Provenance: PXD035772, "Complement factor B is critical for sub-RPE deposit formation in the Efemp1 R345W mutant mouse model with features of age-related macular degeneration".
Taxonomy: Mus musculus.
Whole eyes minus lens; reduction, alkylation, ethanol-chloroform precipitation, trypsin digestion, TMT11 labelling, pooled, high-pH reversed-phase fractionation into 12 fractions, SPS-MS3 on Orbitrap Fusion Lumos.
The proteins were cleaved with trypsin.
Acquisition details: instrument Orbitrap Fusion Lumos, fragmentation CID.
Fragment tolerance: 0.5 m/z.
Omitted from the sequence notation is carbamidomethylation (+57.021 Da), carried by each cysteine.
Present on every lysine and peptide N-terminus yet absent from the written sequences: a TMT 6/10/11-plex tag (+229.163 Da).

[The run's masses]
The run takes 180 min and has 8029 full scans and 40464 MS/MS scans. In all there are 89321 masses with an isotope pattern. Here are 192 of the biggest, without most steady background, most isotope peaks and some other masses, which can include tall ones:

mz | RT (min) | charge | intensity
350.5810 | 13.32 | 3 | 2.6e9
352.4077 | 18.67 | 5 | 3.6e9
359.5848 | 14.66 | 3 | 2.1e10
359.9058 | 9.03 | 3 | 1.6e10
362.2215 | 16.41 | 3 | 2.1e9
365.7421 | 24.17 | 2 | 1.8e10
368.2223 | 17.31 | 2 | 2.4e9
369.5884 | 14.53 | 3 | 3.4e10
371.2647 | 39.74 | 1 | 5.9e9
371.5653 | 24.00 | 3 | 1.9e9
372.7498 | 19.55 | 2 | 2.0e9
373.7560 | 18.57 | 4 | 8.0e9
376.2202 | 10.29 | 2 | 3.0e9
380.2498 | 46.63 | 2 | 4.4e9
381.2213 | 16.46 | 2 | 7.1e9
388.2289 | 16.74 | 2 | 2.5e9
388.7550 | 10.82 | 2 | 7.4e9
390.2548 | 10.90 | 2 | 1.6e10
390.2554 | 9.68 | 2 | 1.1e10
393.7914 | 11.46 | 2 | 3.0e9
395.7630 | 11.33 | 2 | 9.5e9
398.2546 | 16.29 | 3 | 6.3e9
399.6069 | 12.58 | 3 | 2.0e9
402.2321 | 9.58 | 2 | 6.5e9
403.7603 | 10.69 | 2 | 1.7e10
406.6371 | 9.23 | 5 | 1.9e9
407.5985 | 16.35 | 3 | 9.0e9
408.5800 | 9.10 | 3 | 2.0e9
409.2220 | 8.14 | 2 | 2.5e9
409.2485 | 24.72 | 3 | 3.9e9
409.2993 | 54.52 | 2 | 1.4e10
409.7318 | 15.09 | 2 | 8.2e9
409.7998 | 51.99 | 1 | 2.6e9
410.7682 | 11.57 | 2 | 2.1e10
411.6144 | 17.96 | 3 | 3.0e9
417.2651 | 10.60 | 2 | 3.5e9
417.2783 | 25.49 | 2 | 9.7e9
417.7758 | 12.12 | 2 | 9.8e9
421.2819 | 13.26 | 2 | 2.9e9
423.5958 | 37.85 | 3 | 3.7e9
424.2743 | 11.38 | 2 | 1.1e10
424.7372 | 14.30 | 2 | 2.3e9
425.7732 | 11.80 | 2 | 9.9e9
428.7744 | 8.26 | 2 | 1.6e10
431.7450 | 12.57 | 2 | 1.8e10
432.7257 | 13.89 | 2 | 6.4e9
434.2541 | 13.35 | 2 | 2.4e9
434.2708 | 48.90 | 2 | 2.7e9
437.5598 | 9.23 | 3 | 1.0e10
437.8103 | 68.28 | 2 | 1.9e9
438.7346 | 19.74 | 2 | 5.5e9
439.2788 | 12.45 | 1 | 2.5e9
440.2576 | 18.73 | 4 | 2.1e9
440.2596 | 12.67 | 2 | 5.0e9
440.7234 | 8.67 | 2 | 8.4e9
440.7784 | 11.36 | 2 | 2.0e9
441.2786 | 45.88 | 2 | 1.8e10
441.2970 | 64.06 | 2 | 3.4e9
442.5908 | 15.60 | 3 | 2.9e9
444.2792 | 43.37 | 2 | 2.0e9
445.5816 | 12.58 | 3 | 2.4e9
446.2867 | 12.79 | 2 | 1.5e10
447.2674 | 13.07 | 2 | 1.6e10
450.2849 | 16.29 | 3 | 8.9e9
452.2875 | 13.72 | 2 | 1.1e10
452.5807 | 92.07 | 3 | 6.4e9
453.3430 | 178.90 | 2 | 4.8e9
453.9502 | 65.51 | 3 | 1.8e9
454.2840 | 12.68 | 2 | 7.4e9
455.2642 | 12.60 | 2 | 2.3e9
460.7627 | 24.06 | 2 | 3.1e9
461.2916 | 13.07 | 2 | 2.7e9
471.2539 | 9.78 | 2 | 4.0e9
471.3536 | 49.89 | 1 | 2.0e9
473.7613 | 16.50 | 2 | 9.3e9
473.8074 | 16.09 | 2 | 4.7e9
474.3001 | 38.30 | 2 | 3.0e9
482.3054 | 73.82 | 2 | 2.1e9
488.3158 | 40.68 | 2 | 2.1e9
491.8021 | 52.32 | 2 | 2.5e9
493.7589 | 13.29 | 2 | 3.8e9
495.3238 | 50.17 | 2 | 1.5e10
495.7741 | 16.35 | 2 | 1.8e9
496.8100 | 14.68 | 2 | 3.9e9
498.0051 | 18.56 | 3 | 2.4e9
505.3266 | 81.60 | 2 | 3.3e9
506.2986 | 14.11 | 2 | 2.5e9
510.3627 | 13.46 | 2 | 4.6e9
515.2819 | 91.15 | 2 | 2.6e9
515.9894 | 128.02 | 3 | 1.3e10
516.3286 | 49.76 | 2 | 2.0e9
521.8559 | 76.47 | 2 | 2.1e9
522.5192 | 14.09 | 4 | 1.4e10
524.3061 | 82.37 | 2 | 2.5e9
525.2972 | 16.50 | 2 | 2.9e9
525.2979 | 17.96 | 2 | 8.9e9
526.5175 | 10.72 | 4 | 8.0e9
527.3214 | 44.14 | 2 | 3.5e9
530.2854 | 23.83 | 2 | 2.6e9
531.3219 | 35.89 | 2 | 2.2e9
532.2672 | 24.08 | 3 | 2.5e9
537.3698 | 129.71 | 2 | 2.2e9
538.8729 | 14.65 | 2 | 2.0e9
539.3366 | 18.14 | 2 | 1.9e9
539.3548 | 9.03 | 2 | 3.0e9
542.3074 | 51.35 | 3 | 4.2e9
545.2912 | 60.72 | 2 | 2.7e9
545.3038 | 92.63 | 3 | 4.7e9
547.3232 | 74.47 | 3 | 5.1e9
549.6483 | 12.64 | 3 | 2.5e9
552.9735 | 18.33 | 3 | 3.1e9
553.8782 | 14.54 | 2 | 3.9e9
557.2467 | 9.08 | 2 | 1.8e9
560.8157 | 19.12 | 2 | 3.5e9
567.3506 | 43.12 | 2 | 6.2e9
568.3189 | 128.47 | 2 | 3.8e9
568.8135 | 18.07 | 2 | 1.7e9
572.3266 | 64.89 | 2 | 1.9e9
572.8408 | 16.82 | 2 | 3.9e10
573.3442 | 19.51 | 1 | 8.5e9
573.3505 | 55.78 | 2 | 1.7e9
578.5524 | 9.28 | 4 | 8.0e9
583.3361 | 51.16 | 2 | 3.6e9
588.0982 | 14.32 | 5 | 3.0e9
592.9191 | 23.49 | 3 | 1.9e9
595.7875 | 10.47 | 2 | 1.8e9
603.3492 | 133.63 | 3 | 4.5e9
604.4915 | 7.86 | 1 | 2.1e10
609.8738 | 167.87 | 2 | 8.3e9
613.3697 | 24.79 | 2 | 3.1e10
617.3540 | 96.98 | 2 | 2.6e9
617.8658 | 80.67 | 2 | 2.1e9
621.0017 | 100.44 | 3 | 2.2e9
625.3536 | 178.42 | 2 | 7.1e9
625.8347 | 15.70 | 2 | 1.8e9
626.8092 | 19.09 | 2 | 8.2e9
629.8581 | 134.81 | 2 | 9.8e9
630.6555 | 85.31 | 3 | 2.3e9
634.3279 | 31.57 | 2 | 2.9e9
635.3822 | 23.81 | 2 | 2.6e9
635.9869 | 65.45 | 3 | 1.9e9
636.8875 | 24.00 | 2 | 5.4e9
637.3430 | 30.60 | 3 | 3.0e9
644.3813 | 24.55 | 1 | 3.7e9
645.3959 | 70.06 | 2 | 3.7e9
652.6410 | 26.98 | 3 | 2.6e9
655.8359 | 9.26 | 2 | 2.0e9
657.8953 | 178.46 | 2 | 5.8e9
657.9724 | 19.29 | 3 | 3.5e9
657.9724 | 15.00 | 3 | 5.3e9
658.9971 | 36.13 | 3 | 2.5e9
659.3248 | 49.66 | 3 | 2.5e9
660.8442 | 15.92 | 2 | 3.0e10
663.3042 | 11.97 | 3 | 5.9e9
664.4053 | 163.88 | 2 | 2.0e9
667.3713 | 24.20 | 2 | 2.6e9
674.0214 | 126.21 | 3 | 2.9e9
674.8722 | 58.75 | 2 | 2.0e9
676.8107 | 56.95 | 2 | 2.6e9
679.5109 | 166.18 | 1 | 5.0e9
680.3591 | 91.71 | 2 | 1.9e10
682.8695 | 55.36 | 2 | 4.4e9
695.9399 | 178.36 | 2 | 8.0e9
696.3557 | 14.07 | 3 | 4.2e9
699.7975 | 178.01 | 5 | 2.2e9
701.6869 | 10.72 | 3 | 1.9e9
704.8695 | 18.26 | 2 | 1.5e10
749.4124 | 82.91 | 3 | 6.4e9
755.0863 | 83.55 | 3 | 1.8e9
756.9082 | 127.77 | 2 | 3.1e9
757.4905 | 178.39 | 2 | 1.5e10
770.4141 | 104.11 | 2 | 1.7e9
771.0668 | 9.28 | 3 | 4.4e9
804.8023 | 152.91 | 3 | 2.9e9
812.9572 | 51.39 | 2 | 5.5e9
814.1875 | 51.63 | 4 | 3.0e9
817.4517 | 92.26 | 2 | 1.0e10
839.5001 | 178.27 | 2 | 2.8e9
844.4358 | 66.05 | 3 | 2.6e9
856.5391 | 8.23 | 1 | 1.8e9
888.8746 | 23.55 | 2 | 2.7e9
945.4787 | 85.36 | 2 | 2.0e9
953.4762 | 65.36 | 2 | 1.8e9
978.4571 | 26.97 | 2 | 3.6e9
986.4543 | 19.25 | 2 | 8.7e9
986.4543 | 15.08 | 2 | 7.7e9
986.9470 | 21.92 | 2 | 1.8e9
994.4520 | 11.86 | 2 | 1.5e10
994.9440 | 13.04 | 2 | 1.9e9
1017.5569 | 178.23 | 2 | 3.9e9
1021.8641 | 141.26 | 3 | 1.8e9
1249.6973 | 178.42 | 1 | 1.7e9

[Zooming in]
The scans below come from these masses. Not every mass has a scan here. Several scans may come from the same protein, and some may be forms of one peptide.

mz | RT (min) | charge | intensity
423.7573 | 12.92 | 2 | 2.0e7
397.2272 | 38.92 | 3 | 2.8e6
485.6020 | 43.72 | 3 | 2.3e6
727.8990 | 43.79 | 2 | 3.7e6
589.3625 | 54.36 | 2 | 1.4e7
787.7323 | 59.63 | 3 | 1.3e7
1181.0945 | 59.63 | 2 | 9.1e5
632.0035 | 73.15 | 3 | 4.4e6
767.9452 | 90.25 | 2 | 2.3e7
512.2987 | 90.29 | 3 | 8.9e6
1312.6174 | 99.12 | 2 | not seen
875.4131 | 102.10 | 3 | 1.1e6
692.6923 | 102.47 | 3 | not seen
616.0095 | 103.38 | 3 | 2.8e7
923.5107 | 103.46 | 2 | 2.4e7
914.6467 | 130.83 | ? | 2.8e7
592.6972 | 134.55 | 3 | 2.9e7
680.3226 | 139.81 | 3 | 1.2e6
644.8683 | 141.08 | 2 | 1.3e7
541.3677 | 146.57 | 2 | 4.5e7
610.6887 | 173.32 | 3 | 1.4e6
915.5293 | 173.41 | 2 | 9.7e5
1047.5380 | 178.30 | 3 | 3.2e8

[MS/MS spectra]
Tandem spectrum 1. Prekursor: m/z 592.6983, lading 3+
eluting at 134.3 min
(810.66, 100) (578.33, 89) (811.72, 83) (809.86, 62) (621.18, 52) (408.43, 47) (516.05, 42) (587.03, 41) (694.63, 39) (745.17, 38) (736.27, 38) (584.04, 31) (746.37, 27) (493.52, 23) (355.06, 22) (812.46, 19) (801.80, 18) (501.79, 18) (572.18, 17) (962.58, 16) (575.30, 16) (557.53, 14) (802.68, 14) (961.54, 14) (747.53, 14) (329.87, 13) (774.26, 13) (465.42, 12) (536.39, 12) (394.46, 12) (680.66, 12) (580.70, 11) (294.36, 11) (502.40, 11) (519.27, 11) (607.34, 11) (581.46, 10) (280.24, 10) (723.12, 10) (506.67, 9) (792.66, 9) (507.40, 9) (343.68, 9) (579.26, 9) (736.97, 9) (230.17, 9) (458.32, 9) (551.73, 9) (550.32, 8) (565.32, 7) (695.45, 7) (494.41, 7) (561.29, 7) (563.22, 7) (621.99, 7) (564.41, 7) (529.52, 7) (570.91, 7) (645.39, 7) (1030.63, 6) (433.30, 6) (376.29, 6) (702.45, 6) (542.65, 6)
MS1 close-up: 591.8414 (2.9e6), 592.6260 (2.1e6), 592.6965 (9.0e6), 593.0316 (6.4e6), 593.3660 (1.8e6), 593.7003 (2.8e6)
Proposed peptides:
#1 KVEGGTPLFTLR (99%)
From: Dihydrolipoyllysine-residue succinyltransferase component of 2-oxoglutarate dehydrogenase complex, mitochondrial (Dlst, Q9D2G2)
Interpreted peaks: b1^2+ = 294.36, b2^2+ = 343.68, b3^2+ = 408.43, b5^2+ = 465.42, b6^2+ = 516.05, y4-NH3 = 519.27, y4 = 536.39, prec-H2O^3+ = 587.03, b8^2+ = 621.18, b9^2+ = 694.63, b10^2+ = 745.17, b11-H2O^2+ = 792.66, b11^2+ = 801.80, y9 = 961.54, b6 = 1030.63

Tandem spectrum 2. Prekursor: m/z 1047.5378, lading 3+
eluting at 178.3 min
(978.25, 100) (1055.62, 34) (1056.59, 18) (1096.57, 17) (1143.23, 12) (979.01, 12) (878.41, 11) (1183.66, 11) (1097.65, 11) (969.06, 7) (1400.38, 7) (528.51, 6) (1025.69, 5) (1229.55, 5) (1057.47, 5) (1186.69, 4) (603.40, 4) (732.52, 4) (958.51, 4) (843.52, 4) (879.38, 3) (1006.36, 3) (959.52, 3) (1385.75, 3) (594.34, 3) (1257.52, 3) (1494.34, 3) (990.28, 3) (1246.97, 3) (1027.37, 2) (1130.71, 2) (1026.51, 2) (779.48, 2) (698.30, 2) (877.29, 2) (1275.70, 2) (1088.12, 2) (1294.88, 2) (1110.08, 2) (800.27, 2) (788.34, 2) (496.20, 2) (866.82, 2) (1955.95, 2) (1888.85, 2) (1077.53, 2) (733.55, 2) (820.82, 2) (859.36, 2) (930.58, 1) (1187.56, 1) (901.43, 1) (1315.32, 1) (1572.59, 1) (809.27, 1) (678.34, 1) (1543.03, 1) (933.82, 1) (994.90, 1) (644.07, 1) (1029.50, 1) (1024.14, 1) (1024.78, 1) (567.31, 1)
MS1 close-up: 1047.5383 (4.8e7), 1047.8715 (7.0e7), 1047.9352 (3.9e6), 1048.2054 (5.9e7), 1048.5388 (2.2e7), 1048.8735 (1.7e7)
Proposed peptides:
#1 EGVYTVFAPTNEAFQAMPPEELNK (99%)
From: Transforming growth factor-beta-induced protein ig-h3 (Tgfbi, P82198)
Interpreted peaks: y7^2+ = 528.51, y3 = 603.40, b4 = 678.34, y4 = 732.52, y4 13C = 733.55, b5 = 779.48, y5-H2O = 843.52, b6 or b14^2+ = 878.41, y6 = 958.51, b16-H2O^2+ = 969.06, b16^2+ = 978.25, b7 = 1025.69, b7 13C = 1026.51, y7 = 1055.62, y7 13C = 1056.59, b8 = 1096.57, b8 13C = 1097.65, y8 = 1186.69, y8 13C = 1187.56, y10 = 1385.75

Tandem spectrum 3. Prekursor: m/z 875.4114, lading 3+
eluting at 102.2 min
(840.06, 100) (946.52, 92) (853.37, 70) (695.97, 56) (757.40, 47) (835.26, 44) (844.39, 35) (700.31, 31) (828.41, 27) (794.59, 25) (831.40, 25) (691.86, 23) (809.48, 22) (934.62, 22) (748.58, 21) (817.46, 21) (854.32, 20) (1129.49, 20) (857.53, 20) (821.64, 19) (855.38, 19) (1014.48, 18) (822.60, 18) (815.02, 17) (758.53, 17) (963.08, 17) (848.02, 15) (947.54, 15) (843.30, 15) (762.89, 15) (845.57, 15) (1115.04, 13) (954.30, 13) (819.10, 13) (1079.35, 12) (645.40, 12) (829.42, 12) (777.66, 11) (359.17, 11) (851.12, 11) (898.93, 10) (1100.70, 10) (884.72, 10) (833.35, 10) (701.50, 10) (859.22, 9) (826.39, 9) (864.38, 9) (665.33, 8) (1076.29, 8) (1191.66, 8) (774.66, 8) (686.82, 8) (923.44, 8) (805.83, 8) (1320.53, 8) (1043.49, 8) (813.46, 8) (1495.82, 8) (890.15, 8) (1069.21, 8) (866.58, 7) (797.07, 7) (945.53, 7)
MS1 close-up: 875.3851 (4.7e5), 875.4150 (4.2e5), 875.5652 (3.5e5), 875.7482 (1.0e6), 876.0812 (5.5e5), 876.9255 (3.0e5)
Proposed peptides:
#1 SGIGTGDEPGPQGLN(deam)GEAGPEDPSR (99%)
From: Protein phosphatase 1G (Ppm1g, Q61074)
Interpreted peaks: y3 = 359.17, b5 = 645.40, b13^2+ = 691.86, y6 = 700.31, y6 13C = 701.50, b14^2+ = 748.58, y7 = 757.40, y7 13C = 758.53, y15^2+ = 762.89, b15-H2O^2+ = 797.07, b15^2+ = 805.83, b7 = 817.46, y8 = 828.41, y8 13C = 829.42, y17^2+ = 840.06, b17-H2O^2+ = 890.15, b17^2+ = 898.93, b18^2+ = 934.62, b8 = 946.52, b8 13C = 947.54, b19^2+ = 963.08, y10 = 1014.48, b9 = 1043.49, b21^2+ = 1076.29, b10 = 1100.70, y11 = 1129.49, b14 = 1495.82

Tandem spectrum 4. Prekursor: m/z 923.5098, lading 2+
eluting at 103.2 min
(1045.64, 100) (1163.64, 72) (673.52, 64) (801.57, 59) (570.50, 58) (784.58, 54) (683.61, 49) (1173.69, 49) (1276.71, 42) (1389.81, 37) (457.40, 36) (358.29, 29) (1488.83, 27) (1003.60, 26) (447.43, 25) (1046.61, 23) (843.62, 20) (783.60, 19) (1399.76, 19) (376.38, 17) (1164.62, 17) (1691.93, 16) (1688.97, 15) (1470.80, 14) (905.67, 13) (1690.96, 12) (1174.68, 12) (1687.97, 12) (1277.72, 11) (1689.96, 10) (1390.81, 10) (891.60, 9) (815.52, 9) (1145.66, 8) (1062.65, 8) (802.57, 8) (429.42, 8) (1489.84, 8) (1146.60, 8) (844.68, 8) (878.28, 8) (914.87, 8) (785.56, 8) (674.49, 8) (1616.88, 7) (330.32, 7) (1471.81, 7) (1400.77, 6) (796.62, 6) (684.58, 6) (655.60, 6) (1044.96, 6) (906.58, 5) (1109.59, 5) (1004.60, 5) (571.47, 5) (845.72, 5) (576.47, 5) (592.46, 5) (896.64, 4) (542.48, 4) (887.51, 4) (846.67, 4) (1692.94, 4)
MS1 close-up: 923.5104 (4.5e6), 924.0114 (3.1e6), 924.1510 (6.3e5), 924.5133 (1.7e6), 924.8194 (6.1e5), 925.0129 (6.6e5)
Proposed peptides:
#1 QVLICSDQPEAK (99%)
From: Metalloreductase STEAP3 (Steap3, Q8CI59)
Interpreted peaks: a1 = 330.32, b1 = 358.29, y1 = 376.38, a2 or y2-H2O = 429.42, y2 = 447.43, b2 = 457.40, a3 = 542.48, b3 = 570.50, b3 13C = 571.47, y3 = 576.47, a4 = 655.60, y4 = 673.52, y4 13C = 674.49, b4 = 683.61, b4 13C = 684.58, y5-H2O = 783.60, y5 = 801.57, y5 13C = 802.57, a5 = 815.52, b5 = 843.62, b5 13C = 844.68, y7 = 1003.60, y7 13C = 1004.60, b7 = 1045.64, b7 13C = 1046.61, y8-H2O or a8 = 1145.66, y8 = 1163.64, y8 13C = 1164.62, b8 = 1173.69, b8 13C = 1174.68, y9 = 1276.71, y9 13C = 1277.72, y10 = 1389.81, y10 13C = 1390.81, b10 = 1399.76, b10 13C = 1400.77, b11 = 1470.80, y11 = 1488.83, y11 13C = 1489.84

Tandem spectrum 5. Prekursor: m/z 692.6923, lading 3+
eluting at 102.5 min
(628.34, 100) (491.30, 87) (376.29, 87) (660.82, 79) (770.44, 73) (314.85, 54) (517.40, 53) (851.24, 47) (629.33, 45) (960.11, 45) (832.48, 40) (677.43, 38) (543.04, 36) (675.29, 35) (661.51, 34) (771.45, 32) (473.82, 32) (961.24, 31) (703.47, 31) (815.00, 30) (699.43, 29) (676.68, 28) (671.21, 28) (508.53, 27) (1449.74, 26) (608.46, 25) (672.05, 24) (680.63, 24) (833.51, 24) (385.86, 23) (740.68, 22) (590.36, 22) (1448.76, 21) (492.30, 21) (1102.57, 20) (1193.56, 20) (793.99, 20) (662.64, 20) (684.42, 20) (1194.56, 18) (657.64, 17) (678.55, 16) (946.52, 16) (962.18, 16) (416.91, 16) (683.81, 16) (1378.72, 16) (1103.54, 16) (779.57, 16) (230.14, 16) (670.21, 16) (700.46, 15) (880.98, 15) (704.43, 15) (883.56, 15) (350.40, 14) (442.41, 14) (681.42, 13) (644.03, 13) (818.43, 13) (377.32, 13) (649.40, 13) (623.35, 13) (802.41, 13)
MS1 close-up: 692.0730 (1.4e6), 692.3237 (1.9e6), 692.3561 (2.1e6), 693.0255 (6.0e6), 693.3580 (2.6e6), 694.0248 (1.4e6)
Proposed peptides:
#1 SLCIENSCIAAHDK (99%)
From: Transforming growth factor-beta-induced protein ig-h3 (Tgfbi, P82198)
Interpreted peaks: y3^2+ = 314.85, y4^2+ = 350.40, y1 = 376.29, y1 13C = 377.32, y5^2+ = 385.86, b5^2+ = 416.91, y6^2+ = 442.41, b6^2+ = 473.82, y2 = 491.30, y2 13C = 492.30, b7^2+ = 517.40, b3 = 590.36, y3 = 628.34, y3 13C = 629.33, y4 = 699.43, y4 13C = 700.46, b4 = 703.47, b4 13C = 704.43, y5 = 770.44, y5 13C = 771.45, y12-H2O^2+ = 815.00, b5 = 832.48, b5 13C = 833.51, b13^2+ = 851.24, y6 = 883.56, b6 = 946.52, b8 = 1193.56, b8 13C = 1194.56, b11 = 1448.76

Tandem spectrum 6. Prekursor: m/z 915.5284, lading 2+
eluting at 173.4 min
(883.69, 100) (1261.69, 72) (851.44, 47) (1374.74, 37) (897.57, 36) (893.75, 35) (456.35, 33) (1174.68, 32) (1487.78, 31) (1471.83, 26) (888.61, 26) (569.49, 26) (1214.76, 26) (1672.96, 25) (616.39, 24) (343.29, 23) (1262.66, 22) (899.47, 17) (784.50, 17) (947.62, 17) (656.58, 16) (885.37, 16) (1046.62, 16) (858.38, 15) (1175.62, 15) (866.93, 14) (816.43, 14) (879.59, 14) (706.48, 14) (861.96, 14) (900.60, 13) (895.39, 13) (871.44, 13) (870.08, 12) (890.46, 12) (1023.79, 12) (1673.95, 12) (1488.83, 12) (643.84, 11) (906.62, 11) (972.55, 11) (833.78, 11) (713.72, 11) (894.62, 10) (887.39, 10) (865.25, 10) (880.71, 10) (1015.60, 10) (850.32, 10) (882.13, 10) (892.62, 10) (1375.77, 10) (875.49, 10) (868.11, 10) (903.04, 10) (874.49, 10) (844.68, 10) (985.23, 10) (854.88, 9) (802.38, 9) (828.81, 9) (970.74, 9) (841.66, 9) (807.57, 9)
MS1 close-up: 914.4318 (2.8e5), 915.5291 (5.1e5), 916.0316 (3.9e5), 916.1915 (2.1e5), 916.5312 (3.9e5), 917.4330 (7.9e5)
Proposed peptides:
#1 LLISGATSLETGVPSR (99%)
From: ScFv 6H8 protein (scFv 6H8, Q7TQM2)
Interpreted peaks: b1 = 343.29, b2 = 456.35, b3 = 569.49, y6 = 616.39, b4 = 656.58, b6 = 784.50, y8 = 858.38, prec-H2O^2+ = 906.62, b8 = 972.55, y10 = 1046.62, y12 = 1174.68, y12 13C = 1175.62, b10 = 1214.76, y13 = 1261.69, y13 13C = 1262.66, y14 = 1374.74, y14 13C = 1375.77, b13 = 1471.83, y15 = 1487.78, y15 13C = 1488.83

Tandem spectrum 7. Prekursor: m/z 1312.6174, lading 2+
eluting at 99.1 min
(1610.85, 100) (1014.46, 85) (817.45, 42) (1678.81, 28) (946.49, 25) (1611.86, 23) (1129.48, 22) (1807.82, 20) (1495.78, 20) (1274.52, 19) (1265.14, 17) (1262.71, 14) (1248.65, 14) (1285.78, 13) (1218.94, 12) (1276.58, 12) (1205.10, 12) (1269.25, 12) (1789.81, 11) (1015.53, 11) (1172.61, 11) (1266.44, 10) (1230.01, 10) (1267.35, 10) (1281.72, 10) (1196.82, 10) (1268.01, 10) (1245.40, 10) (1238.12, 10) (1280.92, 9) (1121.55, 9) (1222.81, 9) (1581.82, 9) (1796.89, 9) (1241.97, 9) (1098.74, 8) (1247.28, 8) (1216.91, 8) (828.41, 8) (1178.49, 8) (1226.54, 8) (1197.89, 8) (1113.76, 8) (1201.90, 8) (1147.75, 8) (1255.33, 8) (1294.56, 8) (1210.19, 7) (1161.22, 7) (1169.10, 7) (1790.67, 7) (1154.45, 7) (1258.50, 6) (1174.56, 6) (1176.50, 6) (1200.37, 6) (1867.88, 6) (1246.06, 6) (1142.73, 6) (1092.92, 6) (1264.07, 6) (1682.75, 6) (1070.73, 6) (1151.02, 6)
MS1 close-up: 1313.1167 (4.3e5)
The same neutral mass as scan 3, in a different charge state, but 3 min earlier. The peaks in common include that scan's b7, b8, b14, y8, y10 and y11.
Proposed peptides:
#1 SGIGTGDEPGPQGLN(deam)GEAGPEDPSR (90%)
From: Protein phosphatase 1G (Ppm1g, Q61074)
Interpreted peaks: b7 = 817.45, y8 = 828.41, b8 = 946.49, y10 = 1014.46, y11 = 1129.48, y24^2+ = 1154.45, b14 = 1495.78, y16 = 1581.82, b15 = 1610.85, b15 13C = 1611.86, y17 = 1678.81, y18-H2O = 1789.81, y18-H2O 13C = 1790.67, b17 = 1796.89, y18 = 1807.82, b18 = 1867.88

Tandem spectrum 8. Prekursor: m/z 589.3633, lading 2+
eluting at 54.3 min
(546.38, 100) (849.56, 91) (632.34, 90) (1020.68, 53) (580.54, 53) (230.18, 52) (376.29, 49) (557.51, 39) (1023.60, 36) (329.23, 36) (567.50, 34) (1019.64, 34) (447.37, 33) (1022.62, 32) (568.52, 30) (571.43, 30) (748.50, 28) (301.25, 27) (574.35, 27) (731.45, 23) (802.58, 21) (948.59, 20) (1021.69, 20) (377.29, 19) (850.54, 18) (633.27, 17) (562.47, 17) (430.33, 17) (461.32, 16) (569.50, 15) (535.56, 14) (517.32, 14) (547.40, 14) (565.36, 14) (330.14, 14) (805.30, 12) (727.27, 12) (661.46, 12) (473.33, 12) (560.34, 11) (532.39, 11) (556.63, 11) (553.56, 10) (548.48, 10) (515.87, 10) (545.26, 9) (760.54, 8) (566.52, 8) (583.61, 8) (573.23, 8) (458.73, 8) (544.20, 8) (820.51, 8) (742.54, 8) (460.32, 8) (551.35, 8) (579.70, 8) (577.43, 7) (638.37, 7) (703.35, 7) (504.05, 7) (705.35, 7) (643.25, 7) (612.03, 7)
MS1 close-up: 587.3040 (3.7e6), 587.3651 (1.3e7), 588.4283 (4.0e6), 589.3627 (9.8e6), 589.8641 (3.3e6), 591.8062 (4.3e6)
Proposed peptides:
#1 VTSDVAK (95%)
From: Histone-lysine N-methyltransferase EHMT2 (Ehmt2, Q9Z148)
Interpreted peaks: a1 = 301.25, b1 = 329.23, y1 = 376.29, b2 = 430.33, y2 = 447.37, b3 = 517.32, y3 = 546.38, y3 13C = 547.40, prec-H2O^2+ = 580.54, b4 = 632.34, b4 13C = 633.27, y4 = 661.46, b5 = 731.45, y5 = 748.50, b6 = 802.58, y6 = 849.56, y6 13C = 850.54

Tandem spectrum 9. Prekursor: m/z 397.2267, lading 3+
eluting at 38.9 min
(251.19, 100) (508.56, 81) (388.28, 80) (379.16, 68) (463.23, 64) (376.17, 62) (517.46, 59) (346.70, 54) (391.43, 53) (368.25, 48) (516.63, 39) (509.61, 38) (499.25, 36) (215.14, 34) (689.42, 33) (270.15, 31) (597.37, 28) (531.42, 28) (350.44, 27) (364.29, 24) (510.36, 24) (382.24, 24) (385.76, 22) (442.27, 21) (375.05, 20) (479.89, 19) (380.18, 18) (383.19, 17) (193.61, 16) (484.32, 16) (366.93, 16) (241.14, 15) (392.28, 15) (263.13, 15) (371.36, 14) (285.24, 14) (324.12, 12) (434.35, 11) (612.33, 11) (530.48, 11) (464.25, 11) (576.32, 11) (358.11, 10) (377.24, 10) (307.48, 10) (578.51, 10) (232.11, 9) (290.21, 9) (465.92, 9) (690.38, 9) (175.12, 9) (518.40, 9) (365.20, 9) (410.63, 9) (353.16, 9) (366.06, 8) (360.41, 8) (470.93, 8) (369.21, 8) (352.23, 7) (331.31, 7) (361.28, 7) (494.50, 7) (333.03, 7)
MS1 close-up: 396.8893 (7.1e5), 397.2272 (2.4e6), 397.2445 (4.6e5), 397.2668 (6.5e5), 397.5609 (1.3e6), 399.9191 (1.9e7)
Proposed peptides:
#1 RDILACGR (99%)
From: Tight junction protein 2 (Tjp2, Q9Z0U1)
Interpreted peaks: y1 = 175.12, b1^2+ = 193.61, y2 or y4^2+ = 232.11, b2^2+ = 251.19, b4^2+ = 364.29, prec-H2O^3+ = 391.43, y4 = 463.23, y4 13C = 464.25, b6-H2O^2+ = 470.93, b6^2+ = 479.89, b7^2+ = 508.56, y5 = 576.32, b3-NH3 = 597.37, y6 = 689.42, y6 13C = 690.38

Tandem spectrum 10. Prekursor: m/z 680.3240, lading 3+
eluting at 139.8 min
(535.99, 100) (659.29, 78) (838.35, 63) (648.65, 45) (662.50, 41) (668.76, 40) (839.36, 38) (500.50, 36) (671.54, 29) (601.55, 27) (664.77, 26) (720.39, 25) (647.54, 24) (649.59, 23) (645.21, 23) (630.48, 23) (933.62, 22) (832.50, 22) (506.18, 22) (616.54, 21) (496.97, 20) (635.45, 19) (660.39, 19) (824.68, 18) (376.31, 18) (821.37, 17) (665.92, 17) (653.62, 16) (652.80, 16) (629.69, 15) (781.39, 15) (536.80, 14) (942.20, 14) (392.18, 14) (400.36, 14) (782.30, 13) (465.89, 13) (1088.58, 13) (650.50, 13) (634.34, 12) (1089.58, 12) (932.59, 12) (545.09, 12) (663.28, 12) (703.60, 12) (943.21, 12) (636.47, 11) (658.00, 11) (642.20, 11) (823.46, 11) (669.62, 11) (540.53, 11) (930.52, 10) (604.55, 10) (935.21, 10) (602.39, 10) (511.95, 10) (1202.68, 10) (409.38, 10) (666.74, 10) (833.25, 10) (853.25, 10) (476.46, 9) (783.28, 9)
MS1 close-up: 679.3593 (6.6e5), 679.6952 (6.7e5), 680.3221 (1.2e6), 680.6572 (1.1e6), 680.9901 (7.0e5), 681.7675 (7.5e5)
Proposed peptides:
#1 EMETPLSALGM(ox)QNGCR (99%)
From: BAG family molecular chaperone regulator 1 (Bag1, Q60739)
Interpreted peaks: y3 = 392.18, y8^2+ = 476.46, y4 = 506.18, y9^2+ = 511.95, b8-H2O^2+ = 535.99, b8^2+ = 545.09, b9^2+ = 601.55, y5 = 634.34, b11^2+ = 703.60, b4 = 720.39, y6 = 781.39, y7-NH3 = 821.37, b13^2+ = 824.68, y7 = 838.35, y7 13C = 839.36, b14^2+ = 853.25, b6 = 930.52, b8 = 1088.58

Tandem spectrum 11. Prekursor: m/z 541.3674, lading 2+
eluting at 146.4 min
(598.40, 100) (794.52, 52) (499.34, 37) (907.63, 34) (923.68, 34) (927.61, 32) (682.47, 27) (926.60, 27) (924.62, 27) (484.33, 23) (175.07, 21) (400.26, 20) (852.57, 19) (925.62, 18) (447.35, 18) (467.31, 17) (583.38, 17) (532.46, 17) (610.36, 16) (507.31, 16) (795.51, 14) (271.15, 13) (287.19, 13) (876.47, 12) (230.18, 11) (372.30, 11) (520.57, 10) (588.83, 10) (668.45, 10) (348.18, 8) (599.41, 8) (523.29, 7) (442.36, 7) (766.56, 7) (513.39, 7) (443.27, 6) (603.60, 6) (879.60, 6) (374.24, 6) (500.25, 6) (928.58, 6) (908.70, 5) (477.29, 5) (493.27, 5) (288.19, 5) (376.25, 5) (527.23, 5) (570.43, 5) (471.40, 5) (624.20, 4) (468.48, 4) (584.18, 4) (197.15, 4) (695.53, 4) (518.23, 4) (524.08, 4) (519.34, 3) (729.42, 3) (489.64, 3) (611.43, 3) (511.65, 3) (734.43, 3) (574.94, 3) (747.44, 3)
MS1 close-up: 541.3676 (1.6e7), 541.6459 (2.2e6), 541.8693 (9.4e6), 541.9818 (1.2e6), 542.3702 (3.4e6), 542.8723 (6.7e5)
Proposed peptides:
#1 GLVVPVIR (99%)
From: Dihydrolipoyllysine-residue succinyltransferase component of 2-oxoglutarate dehydrogenase complex, mitochondrial (Dlst, Q9D2G2)
Interpreted peaks: y1 = 175.07, y2-NH3 = 271.15, b1 = 287.19, y2 = 288.19, a2 = 372.30, b2 = 400.26, y4-NH3 = 467.31, y4-NH3 13C = 468.48, a3 = 471.40, y4 = 484.33, b3 = 499.34, b3 13C = 500.25, prec-H2O^2+ = 532.46, a4 = 570.43, y5 = 583.38, y5 13C = 584.18, b4 = 598.40, b4 13C = 599.41, y6 = 682.47, b5 = 695.53, a6 = 766.56, b6 = 794.52, y7 = 795.51, a7 = 879.60, b7 = 907.63, b7 13C = 908.70

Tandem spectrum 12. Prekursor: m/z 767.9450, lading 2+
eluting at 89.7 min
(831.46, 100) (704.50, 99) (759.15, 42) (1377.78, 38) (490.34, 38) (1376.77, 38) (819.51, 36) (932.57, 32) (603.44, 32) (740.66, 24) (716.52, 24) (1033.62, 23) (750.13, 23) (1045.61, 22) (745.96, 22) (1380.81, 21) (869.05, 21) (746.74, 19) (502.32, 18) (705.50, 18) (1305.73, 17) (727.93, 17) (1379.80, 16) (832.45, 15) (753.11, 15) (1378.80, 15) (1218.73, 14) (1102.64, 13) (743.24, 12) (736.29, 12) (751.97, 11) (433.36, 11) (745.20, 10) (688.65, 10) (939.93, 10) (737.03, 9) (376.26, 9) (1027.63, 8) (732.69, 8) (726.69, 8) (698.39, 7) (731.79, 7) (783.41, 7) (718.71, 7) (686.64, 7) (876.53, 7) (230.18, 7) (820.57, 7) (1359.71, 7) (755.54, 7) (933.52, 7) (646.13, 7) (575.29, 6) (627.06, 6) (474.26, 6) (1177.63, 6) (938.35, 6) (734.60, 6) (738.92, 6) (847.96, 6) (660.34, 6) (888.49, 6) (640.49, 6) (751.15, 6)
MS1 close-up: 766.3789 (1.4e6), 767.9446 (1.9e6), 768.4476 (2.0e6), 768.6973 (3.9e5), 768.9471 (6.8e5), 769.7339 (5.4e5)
Proposed peptides:
#1 SGQTLDTLGGK (99%)
From: Transforming growth factor-beta-induced protein ig-h3 (Tgfbi, P82198)
Interpreted peaks: y1 = 376.26, y2 = 433.36, a3 = 474.26, y3 = 490.34, b3 = 502.32, a4 = 575.29, y4 = 603.44, b5-H2O = 698.39, y5 = 704.50, y5 13C = 705.50, b5 = 716.52, prec-H2O^2+ = 759.15, y6 = 819.51, y6 13C = 820.57, b6 = 831.46, b6 13C = 832.45, y7 = 932.57, y7 13C = 933.52, b8-H2O = 1027.63, y8 = 1033.62, b8 = 1045.61, b9 = 1102.64, y10 = 1218.73

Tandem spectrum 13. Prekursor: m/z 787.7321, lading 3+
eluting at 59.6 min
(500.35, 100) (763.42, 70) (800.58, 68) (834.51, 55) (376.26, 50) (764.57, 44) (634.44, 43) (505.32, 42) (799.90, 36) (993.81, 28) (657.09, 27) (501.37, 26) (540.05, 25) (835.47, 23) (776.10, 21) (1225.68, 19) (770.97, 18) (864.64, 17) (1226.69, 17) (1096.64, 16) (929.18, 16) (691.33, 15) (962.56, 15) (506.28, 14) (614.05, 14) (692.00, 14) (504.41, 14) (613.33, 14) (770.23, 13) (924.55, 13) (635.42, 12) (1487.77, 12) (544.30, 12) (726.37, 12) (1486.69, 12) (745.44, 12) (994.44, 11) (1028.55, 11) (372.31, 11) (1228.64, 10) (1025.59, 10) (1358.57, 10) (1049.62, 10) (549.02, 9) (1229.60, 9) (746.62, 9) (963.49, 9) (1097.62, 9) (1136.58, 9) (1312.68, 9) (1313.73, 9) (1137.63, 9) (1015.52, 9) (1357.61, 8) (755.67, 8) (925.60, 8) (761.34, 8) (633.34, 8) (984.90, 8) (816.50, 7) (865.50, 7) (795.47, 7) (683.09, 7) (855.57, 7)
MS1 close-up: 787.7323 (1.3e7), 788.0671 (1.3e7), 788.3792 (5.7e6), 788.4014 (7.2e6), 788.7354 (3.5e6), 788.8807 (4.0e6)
Proposed peptides:
#1 AAQPPTETAESSQAEEEK (99%)
From: Neuromodulin (Gap43, P06837)
Interpreted peaks: b2 = 372.31, y1 = 376.26, b3 = 500.35, b3 13C = 501.37, y2 = 505.32, y2 13C = 506.28, b9-H2O^2+ = 540.05, b9^2+ = 549.02, b10^2+ = 613.33, y9^2+ = 633.34, y3 = 634.44, y3 13C = 635.42, b11^2+ = 657.09, y4-H2O = 745.44, b13-H2O^2+ = 755.67, y4 = 763.42, b6 = 795.47, b14^2+ = 799.90, y5-H2O = 816.50, y5 = 834.51, y5 13C = 835.47, b15-H2O^2+ = 855.57, b15^2+ = 864.64, b7 = 924.55, b7 13C = 925.60, b16^2+ = 929.18, y6 = 962.56, y6 13C = 963.49, b17^2+ = 993.81, b8 = 1025.59, y7 = 1049.62, b9 = 1096.64, b9 13C = 1097.62, y8 = 1136.58, b10 = 1225.68, b10 13C = 1226.69, b11 = 1312.68, b11 13C = 1313.73

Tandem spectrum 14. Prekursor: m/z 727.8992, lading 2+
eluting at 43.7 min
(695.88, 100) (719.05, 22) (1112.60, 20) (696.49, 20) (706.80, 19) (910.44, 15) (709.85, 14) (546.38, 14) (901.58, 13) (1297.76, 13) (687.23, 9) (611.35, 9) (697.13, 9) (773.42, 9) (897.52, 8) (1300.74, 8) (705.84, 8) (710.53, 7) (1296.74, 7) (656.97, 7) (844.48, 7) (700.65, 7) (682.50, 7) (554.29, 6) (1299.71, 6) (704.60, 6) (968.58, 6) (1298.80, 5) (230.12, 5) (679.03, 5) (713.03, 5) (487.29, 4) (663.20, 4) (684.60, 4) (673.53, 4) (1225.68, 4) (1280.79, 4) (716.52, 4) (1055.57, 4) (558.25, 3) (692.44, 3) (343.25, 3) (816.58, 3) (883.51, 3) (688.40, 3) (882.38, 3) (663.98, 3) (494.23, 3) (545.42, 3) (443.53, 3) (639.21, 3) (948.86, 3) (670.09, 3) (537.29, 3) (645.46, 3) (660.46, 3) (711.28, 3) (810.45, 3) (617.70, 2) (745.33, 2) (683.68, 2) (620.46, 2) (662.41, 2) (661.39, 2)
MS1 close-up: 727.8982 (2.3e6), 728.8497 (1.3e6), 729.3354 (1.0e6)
Proposed peptides:
#1 LGSASQAGPPGGAR (99%)
From: Forkhead box protein J2 (Foxj2, Q9ES18)
Interpreted peaks: b3 = 487.29, y6-NH3 = 537.29, y6 = 554.29, b4 = 558.25, y7 = 611.35, b5 = 645.46, y8 = 682.50, y8 13C = 683.68, prec-H2O^2+ = 719.05, b6 = 773.42, y9 = 810.45, b7 = 844.48, b8-H2O = 883.51, y10 = 897.52, b8 = 901.58, y11 = 968.58, y12 = 1055.57, y13 = 1112.60, b13 = 1280.79

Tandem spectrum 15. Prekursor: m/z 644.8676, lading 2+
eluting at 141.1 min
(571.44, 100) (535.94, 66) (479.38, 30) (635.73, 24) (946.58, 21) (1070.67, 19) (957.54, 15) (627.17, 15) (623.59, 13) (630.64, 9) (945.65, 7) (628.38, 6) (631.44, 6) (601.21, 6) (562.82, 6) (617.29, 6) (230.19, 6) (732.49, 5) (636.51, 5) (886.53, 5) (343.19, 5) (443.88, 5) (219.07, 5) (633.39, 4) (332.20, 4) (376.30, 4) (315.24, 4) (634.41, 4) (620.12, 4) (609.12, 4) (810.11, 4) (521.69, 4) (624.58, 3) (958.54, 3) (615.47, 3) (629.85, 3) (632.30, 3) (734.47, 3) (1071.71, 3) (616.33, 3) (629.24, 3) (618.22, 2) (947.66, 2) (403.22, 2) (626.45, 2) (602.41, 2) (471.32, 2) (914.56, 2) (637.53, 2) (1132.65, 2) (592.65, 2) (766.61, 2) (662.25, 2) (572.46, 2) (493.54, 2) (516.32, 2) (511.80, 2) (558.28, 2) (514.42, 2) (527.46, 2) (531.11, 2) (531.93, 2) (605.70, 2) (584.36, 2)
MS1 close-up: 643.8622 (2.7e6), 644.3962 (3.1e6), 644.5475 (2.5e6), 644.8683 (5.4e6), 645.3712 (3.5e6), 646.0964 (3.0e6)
Proposed peptides:
#1 LQSTNLALAE (99%)
From: BAG family molecular chaperone regulator 1 (Bag1, Q60739)
Interpreted peaks: y2 = 219.07, a1 = 315.24, y3 = 332.20, b1 = 343.19, y4 = 403.22, b2 = 471.32, y5 = 516.32, b3 = 558.28, prec-H2O^2+ = 635.73, b6 = 886.53, y9 = 946.58, y9 13C = 947.66, b7 = 957.54, b7 13C = 958.54, b8 = 1070.67, b8 13C = 1071.71

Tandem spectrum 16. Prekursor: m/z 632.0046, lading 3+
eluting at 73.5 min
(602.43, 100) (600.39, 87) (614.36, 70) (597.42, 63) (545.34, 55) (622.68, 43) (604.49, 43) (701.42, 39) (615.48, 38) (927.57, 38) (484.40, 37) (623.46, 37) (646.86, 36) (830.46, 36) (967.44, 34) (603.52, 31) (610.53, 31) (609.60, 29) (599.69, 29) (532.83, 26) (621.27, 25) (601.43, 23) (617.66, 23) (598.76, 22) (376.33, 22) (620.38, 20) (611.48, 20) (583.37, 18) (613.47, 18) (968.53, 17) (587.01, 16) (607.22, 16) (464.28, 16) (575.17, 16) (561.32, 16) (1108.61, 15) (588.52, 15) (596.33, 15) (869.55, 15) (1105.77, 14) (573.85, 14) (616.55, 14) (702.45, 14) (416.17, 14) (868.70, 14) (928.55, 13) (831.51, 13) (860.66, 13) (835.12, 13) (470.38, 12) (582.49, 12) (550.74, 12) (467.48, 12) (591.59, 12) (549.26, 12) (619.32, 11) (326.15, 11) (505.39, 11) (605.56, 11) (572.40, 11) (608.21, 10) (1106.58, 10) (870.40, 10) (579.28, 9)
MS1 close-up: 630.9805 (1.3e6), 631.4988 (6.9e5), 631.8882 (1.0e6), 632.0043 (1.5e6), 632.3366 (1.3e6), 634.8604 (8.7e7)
Proposed peptides:
#1 ADGVEEHPEVPEK (99%)
From: TELO2-interacting protein 2 (Tti2, Q8BGV4)
Interpreted peaks: y1 = 376.33, y6^2+ = 464.28, b7^2+ = 484.40, y2 = 505.39, b8^2+ or y7^2+ = 532.83, b4 = 572.40, b9-H2O^2+ or y8-H2O^2+ = 588.52, b9^2+ or y8^2+ = 597.42, y3 = 602.43, y3 13C = 603.52, b10^2+ = 646.86, b5 or y4 = 701.42, b6 or y5 = 830.46, y6 = 927.57, y6 13C = 928.55, b7 = 967.44, b7 13C = 968.53

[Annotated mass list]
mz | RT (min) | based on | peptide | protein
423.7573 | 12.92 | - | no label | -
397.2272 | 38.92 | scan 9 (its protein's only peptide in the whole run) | RDILACGR | Tjp2 (rests on one peptide)
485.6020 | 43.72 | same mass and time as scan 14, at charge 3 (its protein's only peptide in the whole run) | LGSASQAGPPGGAR | Foxj2 (rests on one peptide)
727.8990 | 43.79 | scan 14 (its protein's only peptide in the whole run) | LGSASQAGPPGGAR | Foxj2 (rests on one peptide)
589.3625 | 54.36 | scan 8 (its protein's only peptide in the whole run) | VTSDVAK | Ehmt2 (rests on one peptide)
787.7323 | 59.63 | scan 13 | AAQPPTETAESSQAEEEK | Gap43
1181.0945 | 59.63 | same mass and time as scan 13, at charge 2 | AAQPPTETAESSQAEEEK | Gap43
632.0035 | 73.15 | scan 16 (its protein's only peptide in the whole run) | ADGVEEHPEVPEK | Tti2 (rests on one peptide)
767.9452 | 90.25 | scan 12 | SGQTLDTLGGK | Tgfbi
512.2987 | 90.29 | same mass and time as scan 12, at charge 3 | SGQTLDTLGGK | Tgfbi
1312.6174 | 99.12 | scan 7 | SGIGTGDEPGPQGLN(deam)GEAGPEDPSR | Ppm1g
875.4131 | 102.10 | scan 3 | SGIGTGDEPGPQGLN(deam)GEAGPEDPSR | Ppm1g
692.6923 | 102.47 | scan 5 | SLCIENSCIAAHDK | Tgfbi
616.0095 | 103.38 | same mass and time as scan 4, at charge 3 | QVLICSDQPEAK | Steap3
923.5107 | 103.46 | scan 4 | QVLICSDQPEAK | Steap3
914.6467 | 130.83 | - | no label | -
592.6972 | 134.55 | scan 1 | KVEGGTPLFTLR | Dlst
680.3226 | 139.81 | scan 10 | EMETPLSALGM(ox)QNGCR | Bag1
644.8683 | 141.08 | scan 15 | LQSTNLALAE | Bag1
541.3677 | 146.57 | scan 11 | GLVVPVIR | Dlst
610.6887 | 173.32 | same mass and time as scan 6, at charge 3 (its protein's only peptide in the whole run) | LLISGATSLETGVPSR | scFv 6H8 (rests on one peptide)
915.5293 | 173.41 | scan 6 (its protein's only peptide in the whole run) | LLISGATSLETGVPSR | scFv 6H8 (rests on one peptide)
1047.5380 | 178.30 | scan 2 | EGVYTVFAPTNEAFQAMPPEELNK | Tgfbi

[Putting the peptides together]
- Scans 1 and 11: 2 peptides of Dihydrolipoyllysine-residue succinyltransferase component of 2-oxoglutarate dehydrogenase complex, mitochondrial (Dlst, Q9D2G2). These scans cover residues 134-145 and 327-334 of its 454 residues.
- Scans 2, 5 and 12: 3 peptides of Transforming growth factor-beta-induced protein ig-h3 (Tgfbi, P82198). These scans cover residues 451-461, 471-484 and 534-557 of its 683 residues.
- Scans 10 and 15: 2 peptides of BAG family molecular chaperone regulator 1 (Bag1, Q60739). These scans cover residues 209-224 and 346-355 of its 355 residues.